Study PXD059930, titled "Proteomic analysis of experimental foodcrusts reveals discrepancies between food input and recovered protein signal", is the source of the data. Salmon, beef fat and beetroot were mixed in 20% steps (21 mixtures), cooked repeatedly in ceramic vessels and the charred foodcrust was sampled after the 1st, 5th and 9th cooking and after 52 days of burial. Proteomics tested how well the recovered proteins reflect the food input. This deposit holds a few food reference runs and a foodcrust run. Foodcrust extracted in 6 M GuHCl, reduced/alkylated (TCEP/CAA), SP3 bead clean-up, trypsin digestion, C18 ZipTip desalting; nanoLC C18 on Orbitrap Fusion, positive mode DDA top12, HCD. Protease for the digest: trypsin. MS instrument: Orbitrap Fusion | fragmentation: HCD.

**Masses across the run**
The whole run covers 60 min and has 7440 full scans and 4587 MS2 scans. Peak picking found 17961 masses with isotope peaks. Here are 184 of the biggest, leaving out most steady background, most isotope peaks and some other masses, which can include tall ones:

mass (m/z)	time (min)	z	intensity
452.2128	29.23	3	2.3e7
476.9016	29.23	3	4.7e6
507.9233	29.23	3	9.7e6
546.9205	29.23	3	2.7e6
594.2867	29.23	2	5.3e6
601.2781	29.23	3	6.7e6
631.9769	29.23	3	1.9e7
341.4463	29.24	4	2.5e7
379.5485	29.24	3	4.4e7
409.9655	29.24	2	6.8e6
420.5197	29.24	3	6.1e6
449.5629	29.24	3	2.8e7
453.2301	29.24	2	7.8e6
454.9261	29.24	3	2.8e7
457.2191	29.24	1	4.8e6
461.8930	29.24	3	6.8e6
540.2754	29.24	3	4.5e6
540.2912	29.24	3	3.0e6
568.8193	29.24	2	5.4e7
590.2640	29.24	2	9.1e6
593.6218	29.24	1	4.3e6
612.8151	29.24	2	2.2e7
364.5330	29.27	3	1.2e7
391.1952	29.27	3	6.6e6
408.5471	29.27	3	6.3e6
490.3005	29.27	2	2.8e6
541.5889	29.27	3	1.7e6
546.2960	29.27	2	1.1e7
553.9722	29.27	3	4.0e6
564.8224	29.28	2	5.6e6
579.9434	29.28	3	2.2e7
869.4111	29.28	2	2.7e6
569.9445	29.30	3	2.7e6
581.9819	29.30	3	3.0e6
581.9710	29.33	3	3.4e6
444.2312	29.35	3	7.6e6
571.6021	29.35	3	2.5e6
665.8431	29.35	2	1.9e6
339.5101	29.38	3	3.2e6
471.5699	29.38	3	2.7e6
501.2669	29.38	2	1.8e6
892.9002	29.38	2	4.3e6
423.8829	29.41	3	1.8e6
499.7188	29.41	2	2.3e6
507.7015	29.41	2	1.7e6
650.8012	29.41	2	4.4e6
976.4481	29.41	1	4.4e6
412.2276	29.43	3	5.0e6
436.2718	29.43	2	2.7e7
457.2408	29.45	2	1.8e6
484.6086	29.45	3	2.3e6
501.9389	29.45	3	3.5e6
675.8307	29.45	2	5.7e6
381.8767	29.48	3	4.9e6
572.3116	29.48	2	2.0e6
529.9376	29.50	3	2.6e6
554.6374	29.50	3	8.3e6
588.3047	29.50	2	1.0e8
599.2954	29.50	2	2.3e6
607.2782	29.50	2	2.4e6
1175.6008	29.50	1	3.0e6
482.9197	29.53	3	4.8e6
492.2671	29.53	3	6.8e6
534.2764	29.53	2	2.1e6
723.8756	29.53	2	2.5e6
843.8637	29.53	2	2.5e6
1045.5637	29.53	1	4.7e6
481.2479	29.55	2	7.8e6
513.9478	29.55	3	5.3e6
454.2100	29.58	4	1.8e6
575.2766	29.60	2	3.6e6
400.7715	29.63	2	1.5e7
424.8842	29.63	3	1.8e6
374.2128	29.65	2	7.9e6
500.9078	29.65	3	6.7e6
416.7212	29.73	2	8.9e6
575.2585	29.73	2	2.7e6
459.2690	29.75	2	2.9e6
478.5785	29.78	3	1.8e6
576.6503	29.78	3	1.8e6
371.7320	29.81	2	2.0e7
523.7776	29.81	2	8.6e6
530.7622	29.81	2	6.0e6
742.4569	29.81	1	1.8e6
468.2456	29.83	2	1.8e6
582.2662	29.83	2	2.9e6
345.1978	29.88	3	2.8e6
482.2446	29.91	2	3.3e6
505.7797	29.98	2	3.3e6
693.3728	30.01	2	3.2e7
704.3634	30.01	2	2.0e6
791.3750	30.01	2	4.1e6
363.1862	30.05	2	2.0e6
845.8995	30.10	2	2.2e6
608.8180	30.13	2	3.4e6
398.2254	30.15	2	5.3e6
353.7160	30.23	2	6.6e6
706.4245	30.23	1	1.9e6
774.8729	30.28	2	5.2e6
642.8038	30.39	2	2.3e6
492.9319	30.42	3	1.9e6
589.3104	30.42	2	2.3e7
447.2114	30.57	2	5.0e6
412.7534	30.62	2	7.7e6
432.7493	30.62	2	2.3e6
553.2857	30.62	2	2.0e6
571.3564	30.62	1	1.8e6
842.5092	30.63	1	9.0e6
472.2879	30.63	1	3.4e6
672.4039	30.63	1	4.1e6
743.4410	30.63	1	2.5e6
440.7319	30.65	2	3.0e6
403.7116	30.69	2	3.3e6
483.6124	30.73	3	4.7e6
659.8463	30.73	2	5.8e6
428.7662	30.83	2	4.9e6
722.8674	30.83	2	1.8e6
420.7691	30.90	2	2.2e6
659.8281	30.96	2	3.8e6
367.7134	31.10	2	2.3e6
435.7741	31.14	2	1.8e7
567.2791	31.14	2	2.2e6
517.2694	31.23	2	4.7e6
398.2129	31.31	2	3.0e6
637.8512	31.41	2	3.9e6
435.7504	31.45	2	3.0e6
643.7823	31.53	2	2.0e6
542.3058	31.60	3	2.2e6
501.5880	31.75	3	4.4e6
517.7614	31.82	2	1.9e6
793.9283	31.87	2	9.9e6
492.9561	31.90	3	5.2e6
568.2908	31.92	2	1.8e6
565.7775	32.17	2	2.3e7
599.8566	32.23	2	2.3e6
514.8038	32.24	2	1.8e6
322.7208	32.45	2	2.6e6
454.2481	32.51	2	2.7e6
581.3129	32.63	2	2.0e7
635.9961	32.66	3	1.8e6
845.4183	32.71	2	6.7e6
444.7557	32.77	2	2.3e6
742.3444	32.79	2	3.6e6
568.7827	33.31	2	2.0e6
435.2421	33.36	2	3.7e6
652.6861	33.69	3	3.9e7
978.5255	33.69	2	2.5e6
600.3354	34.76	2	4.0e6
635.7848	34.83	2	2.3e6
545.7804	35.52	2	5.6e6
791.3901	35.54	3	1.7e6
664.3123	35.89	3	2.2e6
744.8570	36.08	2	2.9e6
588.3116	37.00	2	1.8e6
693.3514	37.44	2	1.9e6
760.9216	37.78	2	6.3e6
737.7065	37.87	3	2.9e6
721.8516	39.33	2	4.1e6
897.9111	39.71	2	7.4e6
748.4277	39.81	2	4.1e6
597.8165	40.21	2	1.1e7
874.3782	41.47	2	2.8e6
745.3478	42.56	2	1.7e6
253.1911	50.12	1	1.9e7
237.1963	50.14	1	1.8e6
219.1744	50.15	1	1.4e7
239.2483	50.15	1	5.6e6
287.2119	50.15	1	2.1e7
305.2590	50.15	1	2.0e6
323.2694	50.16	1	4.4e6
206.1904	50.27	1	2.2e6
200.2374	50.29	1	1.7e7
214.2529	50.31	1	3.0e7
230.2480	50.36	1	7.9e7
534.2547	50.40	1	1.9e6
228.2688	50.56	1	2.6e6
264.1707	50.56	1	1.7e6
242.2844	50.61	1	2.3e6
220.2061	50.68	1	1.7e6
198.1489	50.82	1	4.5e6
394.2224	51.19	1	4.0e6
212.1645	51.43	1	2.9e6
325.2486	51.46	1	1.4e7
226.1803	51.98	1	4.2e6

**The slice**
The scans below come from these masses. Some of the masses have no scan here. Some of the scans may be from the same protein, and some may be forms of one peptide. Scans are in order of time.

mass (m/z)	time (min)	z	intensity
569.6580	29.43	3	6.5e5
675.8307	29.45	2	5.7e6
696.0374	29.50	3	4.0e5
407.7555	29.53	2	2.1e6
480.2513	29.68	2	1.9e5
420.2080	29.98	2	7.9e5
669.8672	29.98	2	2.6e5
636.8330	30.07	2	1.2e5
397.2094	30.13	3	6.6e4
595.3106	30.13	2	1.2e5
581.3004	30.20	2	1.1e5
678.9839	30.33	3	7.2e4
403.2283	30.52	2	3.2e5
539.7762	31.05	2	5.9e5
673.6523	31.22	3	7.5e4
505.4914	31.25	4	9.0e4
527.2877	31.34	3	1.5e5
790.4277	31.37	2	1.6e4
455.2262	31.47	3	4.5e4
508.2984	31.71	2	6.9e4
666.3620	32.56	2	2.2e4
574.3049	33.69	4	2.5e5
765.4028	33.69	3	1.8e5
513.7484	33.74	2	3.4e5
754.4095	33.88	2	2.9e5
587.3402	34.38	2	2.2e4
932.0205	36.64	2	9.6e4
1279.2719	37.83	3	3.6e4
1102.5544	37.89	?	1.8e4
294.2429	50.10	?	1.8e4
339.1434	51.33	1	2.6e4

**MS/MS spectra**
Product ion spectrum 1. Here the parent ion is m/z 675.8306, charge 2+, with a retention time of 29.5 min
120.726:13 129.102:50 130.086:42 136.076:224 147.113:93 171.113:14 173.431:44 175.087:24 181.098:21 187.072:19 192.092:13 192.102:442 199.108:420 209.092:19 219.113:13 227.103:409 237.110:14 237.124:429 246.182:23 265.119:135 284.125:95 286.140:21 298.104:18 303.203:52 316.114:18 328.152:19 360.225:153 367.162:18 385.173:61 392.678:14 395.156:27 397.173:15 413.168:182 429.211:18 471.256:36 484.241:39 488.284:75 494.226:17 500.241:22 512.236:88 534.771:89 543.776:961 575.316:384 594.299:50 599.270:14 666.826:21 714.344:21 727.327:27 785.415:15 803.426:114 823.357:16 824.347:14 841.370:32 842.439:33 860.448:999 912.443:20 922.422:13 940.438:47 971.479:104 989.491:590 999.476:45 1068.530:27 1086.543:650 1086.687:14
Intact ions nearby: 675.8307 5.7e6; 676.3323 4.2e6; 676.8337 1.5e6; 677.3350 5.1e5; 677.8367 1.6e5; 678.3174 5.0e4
Possible sequences:
#1 YTPEGEVSQGGVK 0.99
Source protein: Calcium-transporting ATPase (atp2a1l, A0A1S3NFL1, Salmo salar)
Fragment annotation: y9+ (860.448) | y11++ (543.776) | y11+ (1086.543) | y10+ (989.491) | a2+ (237.124) | int(TP) (199.108) | int(PE) (227.103) | y6+ (575.316) | imm(Y) (136.076) | int(PEGE) (413.168) | y4+ (360.225) | b2+ (265.119) | y8+ (803.426) | y10-H2O+ (971.479) | int(PEG) (284.125) | y1+ (147.113) | y11-H2O++ (534.771) | int(PEGEV) (512.236) | y5+ (488.284) | int(TPEG) (385.173) | y3+ (303.203) | y12++ (594.299) | y1-H2O+ (129.102) | y1-NH3+ (130.086) | y5-NH3+ (471.256) | y9-H2O+ (842.439) | y11-H2O+ (1068.530) | y2+ (246.182) | precursor-H2O++ (666.826) | int(GEV) (286.140) | int(TP-H2O) (181.098) | int(TPE) (328.152) | int(PE-H2O) (209.092) | int(EG) (187.072) | int(EGE) (316.114) | int(EGE-H2O) (298.104) | y8-H2O+ (785.415) | int(TP-CO) (171.113) | int(PEGEVS) (599.270)

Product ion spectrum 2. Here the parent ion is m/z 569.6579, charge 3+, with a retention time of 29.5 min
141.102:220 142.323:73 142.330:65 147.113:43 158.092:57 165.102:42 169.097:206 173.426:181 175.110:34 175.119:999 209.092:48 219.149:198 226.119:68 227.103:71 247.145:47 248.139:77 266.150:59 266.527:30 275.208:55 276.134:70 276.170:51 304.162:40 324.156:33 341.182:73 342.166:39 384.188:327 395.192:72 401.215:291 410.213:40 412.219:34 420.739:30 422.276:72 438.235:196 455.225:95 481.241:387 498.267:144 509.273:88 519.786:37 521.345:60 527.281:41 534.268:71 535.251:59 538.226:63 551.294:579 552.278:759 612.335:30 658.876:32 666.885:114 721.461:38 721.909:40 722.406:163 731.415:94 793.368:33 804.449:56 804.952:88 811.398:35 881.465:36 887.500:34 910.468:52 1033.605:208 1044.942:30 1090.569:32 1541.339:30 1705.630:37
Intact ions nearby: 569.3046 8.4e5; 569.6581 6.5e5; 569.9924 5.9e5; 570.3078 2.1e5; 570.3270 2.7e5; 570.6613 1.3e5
Possible sequences:
#1 VFQGNKPTNSIVFKK 0.90
Source protein: Glucose-6-phosphate isomerase (LOC106587569, A0A1S3PV75, Salmo salar)
Fragment annotation: y9+ (1033.605) | a2+ (219.149) | y13-NH3++ (722.406) | y12++ (666.885) | y14++ isotope (804.952) | y3+ (422.276) | y4+ (521.345) | y14++ (804.449) | y2+ (275.208) | b2+ (247.145) | y1+ (147.113) | y13-H2O++ (721.909) | y6+ (721.461)

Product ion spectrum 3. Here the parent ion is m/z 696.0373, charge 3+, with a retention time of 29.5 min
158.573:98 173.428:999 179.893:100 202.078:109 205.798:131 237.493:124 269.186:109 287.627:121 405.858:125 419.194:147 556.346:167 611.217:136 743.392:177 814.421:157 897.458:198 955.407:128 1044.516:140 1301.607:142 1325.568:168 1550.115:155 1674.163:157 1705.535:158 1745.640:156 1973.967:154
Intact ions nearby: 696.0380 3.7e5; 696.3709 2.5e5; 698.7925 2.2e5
Possible sequences:
#1 IRDQMVATEQEKTPLQAK 0.90
Source protein: Calcium-transporting ATPase (atp2a1l, A0A1S3NFL1, Salmo salar)
Fragment annotation: b8-H2O+ (897.458) | b6+ (743.392) | y5+ (556.346) | b7+ (814.421) | b11+ (1301.607) | b9+ (1044.516)

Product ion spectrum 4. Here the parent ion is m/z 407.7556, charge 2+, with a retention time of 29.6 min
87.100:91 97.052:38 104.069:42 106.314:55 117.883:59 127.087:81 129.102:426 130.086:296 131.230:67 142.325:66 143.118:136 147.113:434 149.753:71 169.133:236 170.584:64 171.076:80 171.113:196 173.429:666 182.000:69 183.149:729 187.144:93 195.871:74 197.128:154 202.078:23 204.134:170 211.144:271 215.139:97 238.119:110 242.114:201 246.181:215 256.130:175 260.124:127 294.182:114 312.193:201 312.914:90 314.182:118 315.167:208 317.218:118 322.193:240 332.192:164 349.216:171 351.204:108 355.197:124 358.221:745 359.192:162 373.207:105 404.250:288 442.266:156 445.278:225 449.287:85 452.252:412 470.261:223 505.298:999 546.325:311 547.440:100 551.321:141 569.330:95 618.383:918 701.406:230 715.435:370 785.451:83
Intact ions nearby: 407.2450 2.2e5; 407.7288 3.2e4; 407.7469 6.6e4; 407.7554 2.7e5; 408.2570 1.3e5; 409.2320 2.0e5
Possible sequences:
#1 VPLTSAVK 0.99
Source protein: Calcium-transporting ATPase (atp2a1l, A0A1S3NFL1, Salmo salar)
Fragment annotation: y5+ (505.298) | y6+ (618.383) | y7++ (358.221) | int(PL-CO) (183.149) | y1+ (147.113) | y1-H2O+ (129.102) | y7+ (715.435) | y1-NH3+ (130.086) | y4+ (404.250) | int(PL) (211.144) | a2+ (169.133) | int(PLTSA) (470.261) | y2+ (246.181) | int(TSA-H2O) (242.114) | int(PLT) (312.193) | int(AV) (171.113) | y7-H2O++ (349.216) | int(TSAV) (359.192) | b2+ (197.128) | b6-H2O+ (551.321) | int(AV-CO) (143.118) | int(TSA) (260.124) | y3+ (317.218) | int(PLT-H2O) (294.182) | int(LTSA) (373.207) | int(LT) (215.139) | b6+ (569.330) | int(LT-CO) (187.144)

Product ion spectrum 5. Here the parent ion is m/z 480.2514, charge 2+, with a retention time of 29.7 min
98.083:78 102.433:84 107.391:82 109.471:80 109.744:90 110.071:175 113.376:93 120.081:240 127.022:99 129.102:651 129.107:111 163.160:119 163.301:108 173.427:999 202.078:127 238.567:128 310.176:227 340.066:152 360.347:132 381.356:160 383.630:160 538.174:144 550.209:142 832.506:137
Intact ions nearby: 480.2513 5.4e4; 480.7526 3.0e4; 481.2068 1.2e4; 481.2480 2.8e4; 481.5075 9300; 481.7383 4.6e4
Possible sequences: no peptide assigned

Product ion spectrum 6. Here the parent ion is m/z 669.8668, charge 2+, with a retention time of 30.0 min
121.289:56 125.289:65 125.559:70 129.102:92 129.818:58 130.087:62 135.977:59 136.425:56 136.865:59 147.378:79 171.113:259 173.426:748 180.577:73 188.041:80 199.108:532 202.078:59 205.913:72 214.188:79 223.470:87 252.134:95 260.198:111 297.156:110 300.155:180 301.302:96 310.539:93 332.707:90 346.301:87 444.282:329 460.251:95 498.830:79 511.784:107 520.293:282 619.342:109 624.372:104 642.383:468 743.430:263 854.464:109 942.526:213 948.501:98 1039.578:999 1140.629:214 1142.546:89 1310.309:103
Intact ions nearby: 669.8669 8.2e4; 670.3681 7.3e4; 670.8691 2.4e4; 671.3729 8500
Possible sequences:
#1 TPTPAQTPTPSLK 0.99
Source protein: Myomesin-2 isoform X1 (LOC100194684, A0A1S3L6A0, Salmo salar)
Fragment annotation: y10+ (1039.578) | b2+ (199.108) | y6+ (642.383) | y4+ (444.282) | y10++ (520.293) | y7+ (743.430) | a2+ (171.113) | y11+ (1140.629) | y9+ (942.526) | b3+ (300.155) | y2+ (260.198) | int(PAQ) (297.156) | y12++ (619.342) | y8-NH3+ (854.464) | y10-NH3++ (511.784) | y6-H2O+ (624.372) | y1-H2O+ (129.102) | y1-NH3+ (130.087)

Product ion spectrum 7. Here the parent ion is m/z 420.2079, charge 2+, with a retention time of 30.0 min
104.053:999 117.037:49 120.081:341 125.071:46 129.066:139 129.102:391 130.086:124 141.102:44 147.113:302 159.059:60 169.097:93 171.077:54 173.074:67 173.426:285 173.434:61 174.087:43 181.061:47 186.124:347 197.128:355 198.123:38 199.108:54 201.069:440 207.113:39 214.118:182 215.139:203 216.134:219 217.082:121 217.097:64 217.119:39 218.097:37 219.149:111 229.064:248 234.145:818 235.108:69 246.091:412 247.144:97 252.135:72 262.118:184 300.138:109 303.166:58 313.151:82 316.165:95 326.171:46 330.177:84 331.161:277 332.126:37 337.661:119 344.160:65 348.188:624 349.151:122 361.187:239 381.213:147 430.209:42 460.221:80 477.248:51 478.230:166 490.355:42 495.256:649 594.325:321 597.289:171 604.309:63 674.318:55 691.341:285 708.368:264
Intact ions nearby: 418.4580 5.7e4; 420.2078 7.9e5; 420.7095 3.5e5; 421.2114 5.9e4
Possible sequences:
#1 MNVFNSK 0.99
Source protein: Calcium-transporting ATPase (atp2a1l, A0A1S3NFL1, Salmo salar)
Fragment annotation: imm(M) (104.053) | y2+ (234.145) | y4+ (495.256) | y3+ (348.188) | b2+ (246.091) | y1-H2O+ (129.102) | int(NV-CO) (186.124) | imm(F) (120.081) | y5+ (594.325) | y1+ (147.113) | y6-NH3+ (691.341) | y3-NH3+ (331.161) | y6+ (708.368) | b2-NH3+ (229.064) | int(NVF) (361.187) | y2-H2O+ (216.134) | int(FN) (262.118) | int(NV) (214.118) | y4-NH3+ (478.230) | y1-NH3+ (130.086) | int(FNS) (349.151) | int(VF-CO) (219.149) | int(VF) (247.144) | y3-H2O+ (330.177) | y4-H2O+ (477.248) | y2-NH3+ (217.119) | a2+ (218.097)

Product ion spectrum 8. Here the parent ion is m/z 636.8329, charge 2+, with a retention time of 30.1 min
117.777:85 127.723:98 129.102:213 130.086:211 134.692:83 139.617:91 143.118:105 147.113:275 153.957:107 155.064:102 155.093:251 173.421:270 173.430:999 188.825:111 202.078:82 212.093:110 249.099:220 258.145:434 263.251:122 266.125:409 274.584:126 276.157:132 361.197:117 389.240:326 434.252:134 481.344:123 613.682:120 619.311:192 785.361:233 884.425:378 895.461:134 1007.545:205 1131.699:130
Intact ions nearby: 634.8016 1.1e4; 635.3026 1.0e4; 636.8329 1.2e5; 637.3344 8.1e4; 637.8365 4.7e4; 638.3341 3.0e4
Possible sequences:
#1 HQLNYEVLEK 0.99
Source protein: Myomesin-2 isoform X1 (LOC100194684, A0A1S3L6A0, Salmo salar)
Fragment annotation: y2-H2O+ (258.145) | b2+ (266.125) | b7+ (884.425) | y3+ (389.240) | y1+ (147.113) | b6+ (785.361) | b2-NH3+ (249.099) | y1-H2O+ (129.102) | y1-NH3+ (130.086) | y8+ (1007.545) | y2+ (276.157) | b3-H2O+ (361.197)

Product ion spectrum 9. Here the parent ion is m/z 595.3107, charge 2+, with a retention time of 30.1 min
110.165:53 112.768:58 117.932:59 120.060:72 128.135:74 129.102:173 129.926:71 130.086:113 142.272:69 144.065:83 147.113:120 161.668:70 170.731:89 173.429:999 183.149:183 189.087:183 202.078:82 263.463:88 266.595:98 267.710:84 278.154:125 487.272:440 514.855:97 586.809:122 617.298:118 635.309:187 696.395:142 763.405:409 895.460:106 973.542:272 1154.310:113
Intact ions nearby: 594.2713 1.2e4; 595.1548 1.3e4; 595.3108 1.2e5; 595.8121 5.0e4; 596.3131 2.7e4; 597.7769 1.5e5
Possible sequences:
#1 DTPLKVEEMK 0.99
Source protein: Calcium-transporting ATPase (atp2a1l, A0A1S3NFL1, Salmo salar)
Fragment annotation: y8++ (487.272) | y6+ (763.405) | y8+ (973.542) | y5+ (635.309) | a2+ (189.087) | y1-H2O+ (129.102) | int(PLKVEE) (696.395) | y2+ (278.154) | y1+ (147.113) | y5-H2O+ (617.298) | y1-NH3+ (130.086)

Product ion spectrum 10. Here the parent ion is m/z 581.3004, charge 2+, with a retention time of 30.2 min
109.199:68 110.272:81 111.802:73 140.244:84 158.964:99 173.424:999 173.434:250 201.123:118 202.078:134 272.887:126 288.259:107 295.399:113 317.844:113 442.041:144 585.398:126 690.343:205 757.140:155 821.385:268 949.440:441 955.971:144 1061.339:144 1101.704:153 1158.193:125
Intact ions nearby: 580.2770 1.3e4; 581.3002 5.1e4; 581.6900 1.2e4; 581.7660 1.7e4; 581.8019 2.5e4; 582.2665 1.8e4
Possible sequences:
#1 IVQMSEAEVR 0.90
Source protein: Serine/threonine-protein phosphatase (LOC106577544, A0A1S3N6S5, Salmo salar)
Fragment annotation: y8+ (949.440) | y7+ (821.385) | y6+ (690.343)

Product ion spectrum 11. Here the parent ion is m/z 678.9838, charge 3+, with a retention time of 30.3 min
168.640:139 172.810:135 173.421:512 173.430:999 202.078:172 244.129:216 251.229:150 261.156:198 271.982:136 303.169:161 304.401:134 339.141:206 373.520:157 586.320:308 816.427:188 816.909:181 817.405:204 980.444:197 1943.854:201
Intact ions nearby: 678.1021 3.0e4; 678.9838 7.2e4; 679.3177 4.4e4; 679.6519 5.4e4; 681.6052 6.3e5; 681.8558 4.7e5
Possible sequences:
#1 SNHPIM[+15.9949]VDGHDVMPEVNK 0.55
#2 something else 0.45
Source protein: Glucose-6-phosphate isomerase (LOC106587569, A0A1S3PV75, Salmo salar), if the peptide is right
Fragment annotation: y5+ (586.320) | y2-NH3+ (244.129) | b3+ (339.141) | y2+ (261.156) | y7+ (816.427)

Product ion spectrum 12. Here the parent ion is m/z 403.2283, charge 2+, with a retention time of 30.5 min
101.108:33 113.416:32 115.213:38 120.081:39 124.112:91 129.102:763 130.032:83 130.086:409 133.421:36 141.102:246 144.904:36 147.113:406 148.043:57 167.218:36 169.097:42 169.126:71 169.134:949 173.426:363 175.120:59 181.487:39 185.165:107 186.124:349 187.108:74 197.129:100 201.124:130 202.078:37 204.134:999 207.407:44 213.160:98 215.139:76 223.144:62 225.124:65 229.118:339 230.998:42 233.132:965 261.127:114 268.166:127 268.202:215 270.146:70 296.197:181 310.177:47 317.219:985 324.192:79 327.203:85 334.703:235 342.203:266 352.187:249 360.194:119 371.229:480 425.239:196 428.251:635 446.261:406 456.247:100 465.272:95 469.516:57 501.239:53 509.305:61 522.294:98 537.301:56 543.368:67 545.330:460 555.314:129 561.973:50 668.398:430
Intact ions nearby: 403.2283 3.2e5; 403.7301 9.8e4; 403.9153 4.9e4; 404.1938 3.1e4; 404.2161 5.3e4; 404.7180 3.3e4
Possible sequences:
#1 M[+15.9949]LVELGK 0.98
Source protein: Glucose-6-phosphate isomerase (LOC106587569, A0A1S3PV75, Salmo salar)
Fragment annotation: y2+ (204.134) | y3+ (317.219) | a2+ (233.132) | y1-H2O+ (129.102) | y4-H2O+ (428.251) | precursor-CH4SO++ (371.229) | y5+ (545.330) | y1-NH3+ (130.086) | y1+ (147.113) | y4+ (446.261) | y2-H2O+ (186.124) | int(VE) (229.118) | int(LVE) (342.203) | b4-CH4SO+ (425.239) | b3-CH4SO+ (296.197) | int(VE-CO) (201.124) | b3+ (360.194) | b2+ (261.127) | int(LV-CO) (185.165) | b2-CH4SO+ (197.129) | int(LV) (213.160) | int(LVE-H2O) (324.192) | y2-NH3+ (187.108) | imm(K) (101.108)

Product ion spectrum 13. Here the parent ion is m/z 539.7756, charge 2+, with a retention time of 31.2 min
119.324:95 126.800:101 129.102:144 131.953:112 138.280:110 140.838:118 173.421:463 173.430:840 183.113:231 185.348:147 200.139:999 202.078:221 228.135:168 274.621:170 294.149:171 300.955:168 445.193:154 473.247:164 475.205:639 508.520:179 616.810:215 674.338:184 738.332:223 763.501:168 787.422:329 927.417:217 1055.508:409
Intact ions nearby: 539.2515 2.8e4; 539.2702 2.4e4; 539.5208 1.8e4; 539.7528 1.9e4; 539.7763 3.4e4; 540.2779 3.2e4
Possible sequences: not identified

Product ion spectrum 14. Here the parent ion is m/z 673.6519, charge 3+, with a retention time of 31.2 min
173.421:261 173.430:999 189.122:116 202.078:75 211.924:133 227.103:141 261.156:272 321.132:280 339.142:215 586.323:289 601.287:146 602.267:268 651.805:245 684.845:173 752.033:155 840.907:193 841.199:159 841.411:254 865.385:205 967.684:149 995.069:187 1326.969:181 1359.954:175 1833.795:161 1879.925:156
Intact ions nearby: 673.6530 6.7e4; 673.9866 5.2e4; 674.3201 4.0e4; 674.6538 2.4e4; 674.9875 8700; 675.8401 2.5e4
Possible sequences:
#1 SNHPIMVDGHDVMPEVNK 0.90
Source protein: Glucose-6-phosphate isomerase (LOC106587569, A0A1S3PV75, Salmo salar)
Fragment annotation: y5+ (586.323) | b3-H2O+ (321.132) | y2+ (261.156) | b11++ (602.267) | y15++ isotope (841.411) | b12++ (651.805) | b3+ (339.142) | y15++ (840.907)

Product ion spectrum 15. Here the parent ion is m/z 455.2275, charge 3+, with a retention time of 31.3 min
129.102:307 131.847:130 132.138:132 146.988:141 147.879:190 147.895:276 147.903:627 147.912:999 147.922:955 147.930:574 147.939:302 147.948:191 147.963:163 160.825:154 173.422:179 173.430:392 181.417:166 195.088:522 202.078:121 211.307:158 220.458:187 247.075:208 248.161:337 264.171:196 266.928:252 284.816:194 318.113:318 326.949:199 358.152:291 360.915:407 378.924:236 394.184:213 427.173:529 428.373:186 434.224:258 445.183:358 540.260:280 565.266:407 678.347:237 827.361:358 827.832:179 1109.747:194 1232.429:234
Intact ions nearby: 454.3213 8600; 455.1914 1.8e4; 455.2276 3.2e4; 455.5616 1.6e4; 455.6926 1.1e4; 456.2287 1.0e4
Possible sequences:
#1 GHYSIQIMDATK 0.99
Source protein: Myomesin-2 isoform X1 (LOC100194684, A0A1S3L6A0, Salmo salar)
Fragment annotation: b4-H2O+ (427.173) | b2+ (195.088) | y5+ (565.266) | b4+ (445.183) | y2+ (248.161) | int(MDA) (318.113) | y1-H2O+ (129.102) | b3+ (358.152) | b5-H2O+ (540.260) | y4+ (434.224) | y6+ (678.347)

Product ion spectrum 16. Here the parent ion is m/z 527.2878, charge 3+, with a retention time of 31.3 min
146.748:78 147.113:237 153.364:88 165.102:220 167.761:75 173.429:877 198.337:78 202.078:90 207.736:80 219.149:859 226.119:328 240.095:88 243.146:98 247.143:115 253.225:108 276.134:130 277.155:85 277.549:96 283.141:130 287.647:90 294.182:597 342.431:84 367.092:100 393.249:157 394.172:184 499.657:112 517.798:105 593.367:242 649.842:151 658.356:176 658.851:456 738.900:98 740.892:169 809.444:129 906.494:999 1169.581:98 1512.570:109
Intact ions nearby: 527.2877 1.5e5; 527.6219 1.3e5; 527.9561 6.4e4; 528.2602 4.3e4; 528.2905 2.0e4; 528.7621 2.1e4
Compared with scan 2, this peptide measures about 127.11 Da lighter. Shared peaks include that scan's b2+ and y1+. Moved by the same mass, divided by the ion's charge: scan 2's y9+ to 906.494 (y8+ here), y14++ to 740.892 (y13++ here).
Possible sequences:
#1 VFQGNKPTN[+0.9840]SIVFK 0.98
Source protein: Glucose-6-phosphate isomerase (LOC106587569, A0A1S3PV75, Salmo salar)
Fragment annotation: y8+ (906.494) | a2+ (219.149) | y2+ (294.182) | y12-NH3++ (658.851) | y5+ (593.367) | y1+ (147.113) | y12-H2O++ (658.356) | y13++ (740.892) | y3+ (393.249) | int(FQ) (276.134) | y7+ (809.444) | b2+ (247.143) | y9++ (517.798) | int(NK) (243.146) | y2-NH3+ (277.155)

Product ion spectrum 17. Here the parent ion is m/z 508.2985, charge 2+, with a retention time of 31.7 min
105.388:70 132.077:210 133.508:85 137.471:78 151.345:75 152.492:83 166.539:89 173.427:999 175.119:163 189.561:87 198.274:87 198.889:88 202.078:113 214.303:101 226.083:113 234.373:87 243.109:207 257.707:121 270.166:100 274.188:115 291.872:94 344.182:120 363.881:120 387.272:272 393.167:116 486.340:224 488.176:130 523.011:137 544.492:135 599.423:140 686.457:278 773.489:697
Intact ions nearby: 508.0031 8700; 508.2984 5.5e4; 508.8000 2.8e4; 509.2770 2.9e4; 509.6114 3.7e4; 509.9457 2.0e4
Possible sequences:
#1 NQSSLVLVR 0.99
Source protein: a variant or close relative of Myomesin-2 isoform X1 (LOC100194684, A0A1S3L6A0, Salmo salar)
Fragment annotation: y7+ (773.489) | y6+ (686.457) | y3+ (387.272) | y4+ (486.340) | b2+ (243.109) | y1+ (175.119) | y5+ (599.423) | y2+ (274.188) | b2-NH3+ (226.083)

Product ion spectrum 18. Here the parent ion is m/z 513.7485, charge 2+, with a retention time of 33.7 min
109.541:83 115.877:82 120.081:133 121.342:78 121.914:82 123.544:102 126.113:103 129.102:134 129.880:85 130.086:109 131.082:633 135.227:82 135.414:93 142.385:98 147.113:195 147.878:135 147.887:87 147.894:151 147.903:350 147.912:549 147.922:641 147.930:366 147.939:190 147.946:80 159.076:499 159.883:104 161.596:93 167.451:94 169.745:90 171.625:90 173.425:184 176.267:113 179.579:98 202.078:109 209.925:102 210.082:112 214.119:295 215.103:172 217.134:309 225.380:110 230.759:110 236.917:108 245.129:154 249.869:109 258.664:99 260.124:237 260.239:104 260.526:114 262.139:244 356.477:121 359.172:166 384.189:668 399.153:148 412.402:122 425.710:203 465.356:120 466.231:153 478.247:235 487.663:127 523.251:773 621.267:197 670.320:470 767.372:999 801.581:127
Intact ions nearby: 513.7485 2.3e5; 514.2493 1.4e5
Possible sequences:
#1 SATPFGGFDK 0.99
Source protein: Myozenin 1-like (LOC100194528, B5DFZ6, Salmo salar)
Fragment annotation: y7+ (767.372) | y5+ (523.251) | y7++ (384.189) | a2+ (131.082) | b2+ (159.076) | y6+ (670.320) | int(PF-CO) (217.134) | y2+ (262.139) | b3+ (260.124) | y8-H2O++ (425.710) | int(PFGGFD) (621.267) | y1+ (147.113) | int(PFGG) (359.172) | int(PF) (245.129) | y4+ (466.231) | y1-H2O+ (129.102) | imm(F) (120.081) | y1-NH3+ (130.086)

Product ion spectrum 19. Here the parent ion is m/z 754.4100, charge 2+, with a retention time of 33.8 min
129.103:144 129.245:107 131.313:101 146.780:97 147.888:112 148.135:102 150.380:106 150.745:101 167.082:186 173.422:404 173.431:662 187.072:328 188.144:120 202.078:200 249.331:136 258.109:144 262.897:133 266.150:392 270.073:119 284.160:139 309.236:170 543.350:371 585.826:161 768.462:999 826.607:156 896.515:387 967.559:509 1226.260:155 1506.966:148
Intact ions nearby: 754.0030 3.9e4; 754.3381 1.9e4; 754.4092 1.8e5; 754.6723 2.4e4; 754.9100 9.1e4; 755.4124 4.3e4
Possible sequences:
#1 DAAPSVAGAPGAPISVK 0.90
Source protein: Myomesin-2 isoform X1 (LOC100194684, A0A1S3L6A0, Salmo salar)
Fragment annotation: y8+ (768.462) | y11+ (967.559) | int(PSV-H2O) (266.150) | y10+ (896.515) | y5+ (543.350) | b2+ (187.072) | b3+ (258.109) | y1-H2O+ (129.103) | int(PSV) (284.160)

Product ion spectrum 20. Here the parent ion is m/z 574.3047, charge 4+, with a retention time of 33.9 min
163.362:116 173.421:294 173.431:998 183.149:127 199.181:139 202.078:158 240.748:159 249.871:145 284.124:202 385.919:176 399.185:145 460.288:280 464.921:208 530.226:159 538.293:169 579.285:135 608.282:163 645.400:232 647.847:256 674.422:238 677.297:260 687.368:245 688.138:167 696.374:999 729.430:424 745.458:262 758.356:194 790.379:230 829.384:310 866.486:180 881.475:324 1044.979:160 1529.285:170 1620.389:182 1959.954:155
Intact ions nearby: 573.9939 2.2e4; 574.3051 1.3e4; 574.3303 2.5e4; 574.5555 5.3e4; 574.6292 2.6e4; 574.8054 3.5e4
Possible sequences:
#1 M[+15.9949]VPADFLIPAQTQHPIRESK 0.90
Source protein: Glucose-6-phosphate isomerase (LOC106587569, A0A1S3PV75, Salmo salar)
Fragment annotation: y12++ (696.374) | y6+ (729.430) | b6+ (677.297) | y11++ (647.847) | y12-H2O++ (687.368) | b7+ (790.379) | int(PAD) (284.124) | y7+ (866.486) | b5+ (530.226)

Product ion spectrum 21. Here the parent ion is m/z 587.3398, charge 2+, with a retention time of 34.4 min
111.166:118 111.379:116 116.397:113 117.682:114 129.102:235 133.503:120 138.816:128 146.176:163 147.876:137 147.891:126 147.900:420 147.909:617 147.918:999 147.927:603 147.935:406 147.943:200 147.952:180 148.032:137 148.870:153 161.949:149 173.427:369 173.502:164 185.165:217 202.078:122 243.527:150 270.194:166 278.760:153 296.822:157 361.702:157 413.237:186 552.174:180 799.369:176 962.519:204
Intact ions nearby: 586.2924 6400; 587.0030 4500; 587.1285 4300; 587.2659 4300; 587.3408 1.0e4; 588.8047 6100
Possible sequences: no reliable match

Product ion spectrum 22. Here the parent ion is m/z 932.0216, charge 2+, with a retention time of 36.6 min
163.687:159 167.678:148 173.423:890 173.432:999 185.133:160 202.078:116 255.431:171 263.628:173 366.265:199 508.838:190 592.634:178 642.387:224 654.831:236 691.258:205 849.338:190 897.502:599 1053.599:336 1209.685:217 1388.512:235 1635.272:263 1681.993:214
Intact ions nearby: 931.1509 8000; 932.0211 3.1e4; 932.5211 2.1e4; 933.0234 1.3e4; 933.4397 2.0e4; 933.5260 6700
Possible sequences:
#1 VQAGNLAGVGVPSAPSTPLK 0.60
#2 something else 0.40
Source protein: Myomesin-2 isoform X1 (LOC100194684, A0A1S3L6A0, Salmo salar), if the peptide is right
Fragment annotation: y9+ (897.502) | y11+ (1053.599) | y6+ (642.387) | y13+ (1209.685)

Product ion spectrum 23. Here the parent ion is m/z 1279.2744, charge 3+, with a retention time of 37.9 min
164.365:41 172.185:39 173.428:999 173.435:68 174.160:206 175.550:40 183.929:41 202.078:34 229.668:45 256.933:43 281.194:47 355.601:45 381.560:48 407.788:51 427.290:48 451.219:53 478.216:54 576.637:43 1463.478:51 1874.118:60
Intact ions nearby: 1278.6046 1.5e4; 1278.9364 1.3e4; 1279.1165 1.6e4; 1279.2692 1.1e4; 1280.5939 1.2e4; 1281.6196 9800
Possible sequences: no confident match

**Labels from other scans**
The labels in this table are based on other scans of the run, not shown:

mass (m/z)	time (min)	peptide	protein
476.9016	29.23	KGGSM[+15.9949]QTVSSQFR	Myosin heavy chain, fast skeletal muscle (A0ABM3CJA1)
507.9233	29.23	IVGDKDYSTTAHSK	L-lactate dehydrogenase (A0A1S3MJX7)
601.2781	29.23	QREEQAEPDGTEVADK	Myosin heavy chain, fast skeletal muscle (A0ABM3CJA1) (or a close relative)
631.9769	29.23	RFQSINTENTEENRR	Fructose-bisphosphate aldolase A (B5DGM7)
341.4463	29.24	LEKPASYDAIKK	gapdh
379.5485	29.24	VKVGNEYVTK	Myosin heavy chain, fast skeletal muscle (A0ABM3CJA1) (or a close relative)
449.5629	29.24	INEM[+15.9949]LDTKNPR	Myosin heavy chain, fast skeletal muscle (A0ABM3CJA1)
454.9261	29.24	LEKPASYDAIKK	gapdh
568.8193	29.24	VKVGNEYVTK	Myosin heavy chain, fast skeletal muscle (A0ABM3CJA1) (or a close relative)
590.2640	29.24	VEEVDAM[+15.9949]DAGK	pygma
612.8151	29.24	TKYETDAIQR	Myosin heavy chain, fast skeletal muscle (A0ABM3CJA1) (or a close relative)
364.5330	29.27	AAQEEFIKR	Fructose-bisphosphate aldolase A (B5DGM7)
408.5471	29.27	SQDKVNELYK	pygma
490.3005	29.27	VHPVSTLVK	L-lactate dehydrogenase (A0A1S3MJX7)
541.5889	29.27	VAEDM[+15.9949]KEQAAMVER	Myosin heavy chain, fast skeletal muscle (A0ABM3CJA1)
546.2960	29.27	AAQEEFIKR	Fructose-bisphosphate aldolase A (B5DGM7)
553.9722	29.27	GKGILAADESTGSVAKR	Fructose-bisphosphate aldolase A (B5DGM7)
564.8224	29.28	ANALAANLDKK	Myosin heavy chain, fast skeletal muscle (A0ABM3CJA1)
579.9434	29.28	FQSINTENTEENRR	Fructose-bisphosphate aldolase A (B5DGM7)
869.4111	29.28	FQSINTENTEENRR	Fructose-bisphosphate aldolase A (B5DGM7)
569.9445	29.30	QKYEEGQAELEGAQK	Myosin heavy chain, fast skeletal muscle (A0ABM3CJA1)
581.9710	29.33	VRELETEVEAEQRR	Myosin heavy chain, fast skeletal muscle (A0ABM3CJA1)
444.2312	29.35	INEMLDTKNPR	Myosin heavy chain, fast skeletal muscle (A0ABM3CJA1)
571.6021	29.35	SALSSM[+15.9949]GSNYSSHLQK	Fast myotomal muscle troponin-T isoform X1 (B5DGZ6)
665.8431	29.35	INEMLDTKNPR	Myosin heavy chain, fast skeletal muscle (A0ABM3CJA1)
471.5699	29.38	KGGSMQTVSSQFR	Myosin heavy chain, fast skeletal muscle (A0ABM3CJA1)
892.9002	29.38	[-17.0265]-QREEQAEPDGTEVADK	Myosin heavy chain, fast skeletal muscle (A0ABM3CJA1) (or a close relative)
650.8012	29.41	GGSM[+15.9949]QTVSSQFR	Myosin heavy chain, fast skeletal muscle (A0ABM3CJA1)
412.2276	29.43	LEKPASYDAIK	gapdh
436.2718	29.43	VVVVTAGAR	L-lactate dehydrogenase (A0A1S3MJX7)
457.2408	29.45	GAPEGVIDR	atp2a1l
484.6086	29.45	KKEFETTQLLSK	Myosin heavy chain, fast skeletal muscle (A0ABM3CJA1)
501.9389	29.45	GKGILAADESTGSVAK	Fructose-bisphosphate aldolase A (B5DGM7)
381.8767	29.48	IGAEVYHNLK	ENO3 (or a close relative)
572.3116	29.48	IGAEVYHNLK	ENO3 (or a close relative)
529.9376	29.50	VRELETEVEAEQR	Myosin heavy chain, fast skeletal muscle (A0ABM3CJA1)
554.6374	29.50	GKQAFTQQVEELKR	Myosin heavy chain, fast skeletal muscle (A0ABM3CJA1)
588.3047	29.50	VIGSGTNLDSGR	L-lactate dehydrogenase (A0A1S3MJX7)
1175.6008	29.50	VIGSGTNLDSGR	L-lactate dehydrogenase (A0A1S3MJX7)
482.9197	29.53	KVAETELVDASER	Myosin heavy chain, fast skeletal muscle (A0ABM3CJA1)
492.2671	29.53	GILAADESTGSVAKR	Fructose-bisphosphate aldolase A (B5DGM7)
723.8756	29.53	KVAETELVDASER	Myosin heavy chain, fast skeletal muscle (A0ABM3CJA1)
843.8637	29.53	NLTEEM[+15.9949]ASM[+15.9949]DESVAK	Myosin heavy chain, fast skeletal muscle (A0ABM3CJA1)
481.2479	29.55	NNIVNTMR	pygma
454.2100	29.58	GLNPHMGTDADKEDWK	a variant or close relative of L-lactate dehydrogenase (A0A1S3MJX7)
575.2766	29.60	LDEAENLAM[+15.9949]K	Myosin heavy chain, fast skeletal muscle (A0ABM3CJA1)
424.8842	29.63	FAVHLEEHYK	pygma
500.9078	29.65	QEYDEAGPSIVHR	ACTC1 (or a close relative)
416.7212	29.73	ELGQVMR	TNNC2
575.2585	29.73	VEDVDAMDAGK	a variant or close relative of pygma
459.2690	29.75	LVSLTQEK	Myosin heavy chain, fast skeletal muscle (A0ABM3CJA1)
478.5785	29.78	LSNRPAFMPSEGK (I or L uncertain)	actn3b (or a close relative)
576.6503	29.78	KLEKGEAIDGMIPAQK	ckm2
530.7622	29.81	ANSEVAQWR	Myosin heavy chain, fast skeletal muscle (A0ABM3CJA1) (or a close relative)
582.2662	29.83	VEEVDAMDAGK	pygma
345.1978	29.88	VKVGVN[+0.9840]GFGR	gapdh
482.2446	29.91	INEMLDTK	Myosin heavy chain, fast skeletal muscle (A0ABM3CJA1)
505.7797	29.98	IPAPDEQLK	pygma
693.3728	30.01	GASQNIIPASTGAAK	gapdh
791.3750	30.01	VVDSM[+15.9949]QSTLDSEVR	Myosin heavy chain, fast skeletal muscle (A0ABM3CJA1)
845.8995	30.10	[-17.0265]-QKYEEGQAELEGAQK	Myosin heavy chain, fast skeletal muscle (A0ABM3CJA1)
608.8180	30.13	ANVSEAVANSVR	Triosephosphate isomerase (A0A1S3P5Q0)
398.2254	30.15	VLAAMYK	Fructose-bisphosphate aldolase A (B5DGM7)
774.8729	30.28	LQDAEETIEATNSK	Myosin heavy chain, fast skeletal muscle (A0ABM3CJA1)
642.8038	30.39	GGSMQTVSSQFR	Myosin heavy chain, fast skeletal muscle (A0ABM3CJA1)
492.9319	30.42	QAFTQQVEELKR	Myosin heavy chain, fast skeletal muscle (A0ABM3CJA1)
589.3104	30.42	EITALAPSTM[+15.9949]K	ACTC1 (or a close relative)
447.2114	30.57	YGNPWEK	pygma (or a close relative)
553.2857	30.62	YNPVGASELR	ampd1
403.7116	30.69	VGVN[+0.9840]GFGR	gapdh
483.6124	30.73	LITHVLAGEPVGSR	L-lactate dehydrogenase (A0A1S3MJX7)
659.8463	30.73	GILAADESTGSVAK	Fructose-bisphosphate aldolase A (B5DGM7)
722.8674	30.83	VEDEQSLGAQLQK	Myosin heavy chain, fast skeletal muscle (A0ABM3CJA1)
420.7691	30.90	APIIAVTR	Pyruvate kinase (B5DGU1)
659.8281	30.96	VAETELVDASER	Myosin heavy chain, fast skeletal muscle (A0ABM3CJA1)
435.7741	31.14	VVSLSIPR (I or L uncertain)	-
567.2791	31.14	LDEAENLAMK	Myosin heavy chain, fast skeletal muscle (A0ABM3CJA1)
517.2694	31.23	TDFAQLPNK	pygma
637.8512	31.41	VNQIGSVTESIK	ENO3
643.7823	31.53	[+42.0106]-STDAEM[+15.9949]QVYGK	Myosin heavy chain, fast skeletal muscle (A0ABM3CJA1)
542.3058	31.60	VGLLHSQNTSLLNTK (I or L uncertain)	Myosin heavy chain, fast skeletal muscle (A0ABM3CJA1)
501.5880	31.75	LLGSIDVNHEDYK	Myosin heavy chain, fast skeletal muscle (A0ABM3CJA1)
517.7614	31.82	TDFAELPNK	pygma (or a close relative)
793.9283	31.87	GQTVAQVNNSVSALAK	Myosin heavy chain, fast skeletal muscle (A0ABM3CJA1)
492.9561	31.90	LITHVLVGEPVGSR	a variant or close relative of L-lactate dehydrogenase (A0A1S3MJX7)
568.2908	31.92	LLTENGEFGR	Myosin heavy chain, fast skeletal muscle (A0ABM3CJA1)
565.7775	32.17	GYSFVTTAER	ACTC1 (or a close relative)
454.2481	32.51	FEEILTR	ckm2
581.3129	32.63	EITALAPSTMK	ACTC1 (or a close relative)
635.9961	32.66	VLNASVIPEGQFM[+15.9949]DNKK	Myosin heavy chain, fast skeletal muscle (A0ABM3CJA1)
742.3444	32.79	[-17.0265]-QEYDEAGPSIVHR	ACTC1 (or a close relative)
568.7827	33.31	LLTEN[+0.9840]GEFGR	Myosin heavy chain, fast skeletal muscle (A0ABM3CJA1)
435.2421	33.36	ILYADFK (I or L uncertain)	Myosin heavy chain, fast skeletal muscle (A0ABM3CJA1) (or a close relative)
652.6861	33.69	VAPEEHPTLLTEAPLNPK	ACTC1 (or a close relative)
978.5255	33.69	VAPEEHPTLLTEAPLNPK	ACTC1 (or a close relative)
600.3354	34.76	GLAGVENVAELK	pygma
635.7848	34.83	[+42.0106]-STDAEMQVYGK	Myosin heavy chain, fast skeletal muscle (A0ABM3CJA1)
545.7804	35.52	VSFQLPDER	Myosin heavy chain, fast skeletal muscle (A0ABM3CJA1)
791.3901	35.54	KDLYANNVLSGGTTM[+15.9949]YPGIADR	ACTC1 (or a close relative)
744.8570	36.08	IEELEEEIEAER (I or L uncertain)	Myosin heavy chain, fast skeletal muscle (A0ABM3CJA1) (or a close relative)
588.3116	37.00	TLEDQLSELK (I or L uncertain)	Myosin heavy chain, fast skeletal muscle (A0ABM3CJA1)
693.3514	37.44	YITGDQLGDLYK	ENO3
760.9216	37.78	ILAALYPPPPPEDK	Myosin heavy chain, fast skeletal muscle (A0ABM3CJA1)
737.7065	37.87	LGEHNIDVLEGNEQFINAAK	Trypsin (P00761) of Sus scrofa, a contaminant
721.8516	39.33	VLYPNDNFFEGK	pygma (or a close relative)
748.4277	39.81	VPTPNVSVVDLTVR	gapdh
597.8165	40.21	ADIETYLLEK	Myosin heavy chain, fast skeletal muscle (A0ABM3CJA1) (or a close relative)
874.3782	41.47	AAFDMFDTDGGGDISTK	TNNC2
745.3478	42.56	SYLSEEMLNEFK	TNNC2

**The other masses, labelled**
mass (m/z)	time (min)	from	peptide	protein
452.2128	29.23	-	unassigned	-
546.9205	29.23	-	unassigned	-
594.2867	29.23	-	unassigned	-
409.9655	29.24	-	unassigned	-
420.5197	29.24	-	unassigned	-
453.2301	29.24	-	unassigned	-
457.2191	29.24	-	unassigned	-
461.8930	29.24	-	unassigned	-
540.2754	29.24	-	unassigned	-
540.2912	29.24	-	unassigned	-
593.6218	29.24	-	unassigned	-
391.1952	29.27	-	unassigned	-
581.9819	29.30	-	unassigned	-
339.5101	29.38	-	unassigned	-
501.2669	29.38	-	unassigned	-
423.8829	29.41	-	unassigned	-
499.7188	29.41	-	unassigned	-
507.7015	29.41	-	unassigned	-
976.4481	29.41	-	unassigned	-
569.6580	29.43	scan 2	VFQGNKPTNSIVFKK	Glucose-6-phosphate isomerase (A0A1S3PV75)
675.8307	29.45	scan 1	YTPEGEVSQGGVK	atp2a1l
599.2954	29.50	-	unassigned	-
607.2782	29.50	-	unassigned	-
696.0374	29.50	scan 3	IRDQMVATEQEKTPLQAK	atp2a1l
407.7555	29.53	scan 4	VPLTSAVK	atp2a1l
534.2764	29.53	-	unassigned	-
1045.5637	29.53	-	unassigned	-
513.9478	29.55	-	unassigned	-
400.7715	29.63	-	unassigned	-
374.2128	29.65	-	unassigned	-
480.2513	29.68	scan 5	unassigned	-
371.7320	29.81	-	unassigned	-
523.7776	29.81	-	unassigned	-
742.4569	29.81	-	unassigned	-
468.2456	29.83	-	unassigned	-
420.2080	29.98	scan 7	MNVFNSK	atp2a1l
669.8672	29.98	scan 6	TPTPAQTPTPSLK	Myomesin-2 isoform X1 (A0A1S3L6A0)
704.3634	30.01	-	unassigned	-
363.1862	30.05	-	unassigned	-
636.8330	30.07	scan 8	HQLNYEVLEK	Myomesin-2 isoform X1 (A0A1S3L6A0)
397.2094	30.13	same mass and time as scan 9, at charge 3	DTPLKVEEMK	atp2a1l
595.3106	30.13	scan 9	DTPLKVEEMK	atp2a1l
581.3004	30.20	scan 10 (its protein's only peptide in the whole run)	IVQMSEAEVR	Serine/threonine-protein phosphatase (A0A1S3N6S5) (rests on one peptide)
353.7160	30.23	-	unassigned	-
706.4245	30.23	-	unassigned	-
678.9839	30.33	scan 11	SNHPIM[+15.9949]VDGHDVMPEVNK (uncertain)	Glucose-6-phosphate isomerase (A0A1S3PV75), if the peptide is right
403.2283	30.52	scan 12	M[+15.9949]LVELGK	Glucose-6-phosphate isomerase (A0A1S3PV75)
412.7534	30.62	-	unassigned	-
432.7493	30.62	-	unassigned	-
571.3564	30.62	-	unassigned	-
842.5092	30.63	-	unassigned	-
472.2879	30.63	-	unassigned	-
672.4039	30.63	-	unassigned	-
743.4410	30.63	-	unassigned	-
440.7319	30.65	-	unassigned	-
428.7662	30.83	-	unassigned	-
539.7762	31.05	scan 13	unassigned	-
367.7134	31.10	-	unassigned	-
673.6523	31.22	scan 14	SNHPIMVDGHDVMPEVNK	Glucose-6-phosphate isomerase (A0A1S3PV75)
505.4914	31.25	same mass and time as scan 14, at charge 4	SNHPIMVDGHDVMPEVNK	Glucose-6-phosphate isomerase (A0A1S3PV75)
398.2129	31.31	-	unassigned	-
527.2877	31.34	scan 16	VFQGNKPTN[+0.9840]SIVFK	Glucose-6-phosphate isomerase (A0A1S3PV75)
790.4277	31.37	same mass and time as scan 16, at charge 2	VFQGNKPTN[+0.9840]SIVFK	Glucose-6-phosphate isomerase (A0A1S3PV75)
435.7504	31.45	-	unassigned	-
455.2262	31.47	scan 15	GHYSIQIMDATK	Myomesin-2 isoform X1 (A0A1S3L6A0)
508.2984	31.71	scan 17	NQSSLVLVR	a variant or close relative of Myomesin-2 isoform X1 (A0A1S3L6A0)
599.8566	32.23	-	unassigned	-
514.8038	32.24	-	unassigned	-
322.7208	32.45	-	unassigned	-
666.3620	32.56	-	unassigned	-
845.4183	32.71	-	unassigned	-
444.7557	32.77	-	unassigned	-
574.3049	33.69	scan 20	M[+15.9949]VPADFLIPAQTQHPIRESK	Glucose-6-phosphate isomerase (A0A1S3PV75)
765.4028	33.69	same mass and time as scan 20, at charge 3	M[+15.9949]VPADFLIPAQTQHPIRESK	Glucose-6-phosphate isomerase (A0A1S3PV75)
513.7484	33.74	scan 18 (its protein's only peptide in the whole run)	SATPFGGFDK	Myozenin 1-like (B5DFZ6) (rests on one peptide)
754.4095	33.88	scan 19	DAAPSVAGAPGAPISVK	Myomesin-2 isoform X1 (A0A1S3L6A0)
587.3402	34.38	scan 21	unassigned	-
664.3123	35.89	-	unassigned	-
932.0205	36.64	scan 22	VQAGNLAGVGVPSAPSTPLK (uncertain)	Myomesin-2 isoform X1 (A0A1S3L6A0), if the peptide is right
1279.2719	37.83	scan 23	unassigned	-
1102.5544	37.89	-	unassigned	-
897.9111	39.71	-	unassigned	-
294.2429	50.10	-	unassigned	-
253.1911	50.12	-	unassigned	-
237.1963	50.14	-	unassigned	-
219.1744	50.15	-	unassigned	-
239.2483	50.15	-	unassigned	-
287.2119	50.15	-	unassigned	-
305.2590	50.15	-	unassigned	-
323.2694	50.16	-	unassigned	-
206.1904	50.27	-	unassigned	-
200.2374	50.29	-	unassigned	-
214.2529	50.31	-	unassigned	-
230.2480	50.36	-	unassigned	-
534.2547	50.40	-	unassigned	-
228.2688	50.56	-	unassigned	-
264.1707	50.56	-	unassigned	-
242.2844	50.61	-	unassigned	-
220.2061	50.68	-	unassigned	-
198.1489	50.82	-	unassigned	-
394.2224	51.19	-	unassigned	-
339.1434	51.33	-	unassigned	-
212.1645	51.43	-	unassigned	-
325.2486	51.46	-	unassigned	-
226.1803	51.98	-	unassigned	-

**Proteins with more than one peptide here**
- Scans 1, 3, 4, 7 and 9: 5 peptides of Calcium-transporting ATPase (atp2a1l, A0A1S3NFL1, Salmo salar). These scans cover residues 235-252, 389-401, 452-458, 532-539 and 565-574 of its 993 residues.
- Scans 2, 12, 14, 16 and 20: 5 peptides of Glucose-6-phosphate isomerase (LOC106587569, A0A1S3PV75, Salmo salar). These scans cover residues 66-72, 106-123, 400-419 and 466-480 of its 553 residues. Scan 11 may belong here too.
- Scans 6, 8, 15, 17 and 19: 5 peptides of Myomesin-2 isoform X1 (LOC100194684, A0A1S3L6A0, Salmo salar) or of its close relatives. Scan 22 may belong here too.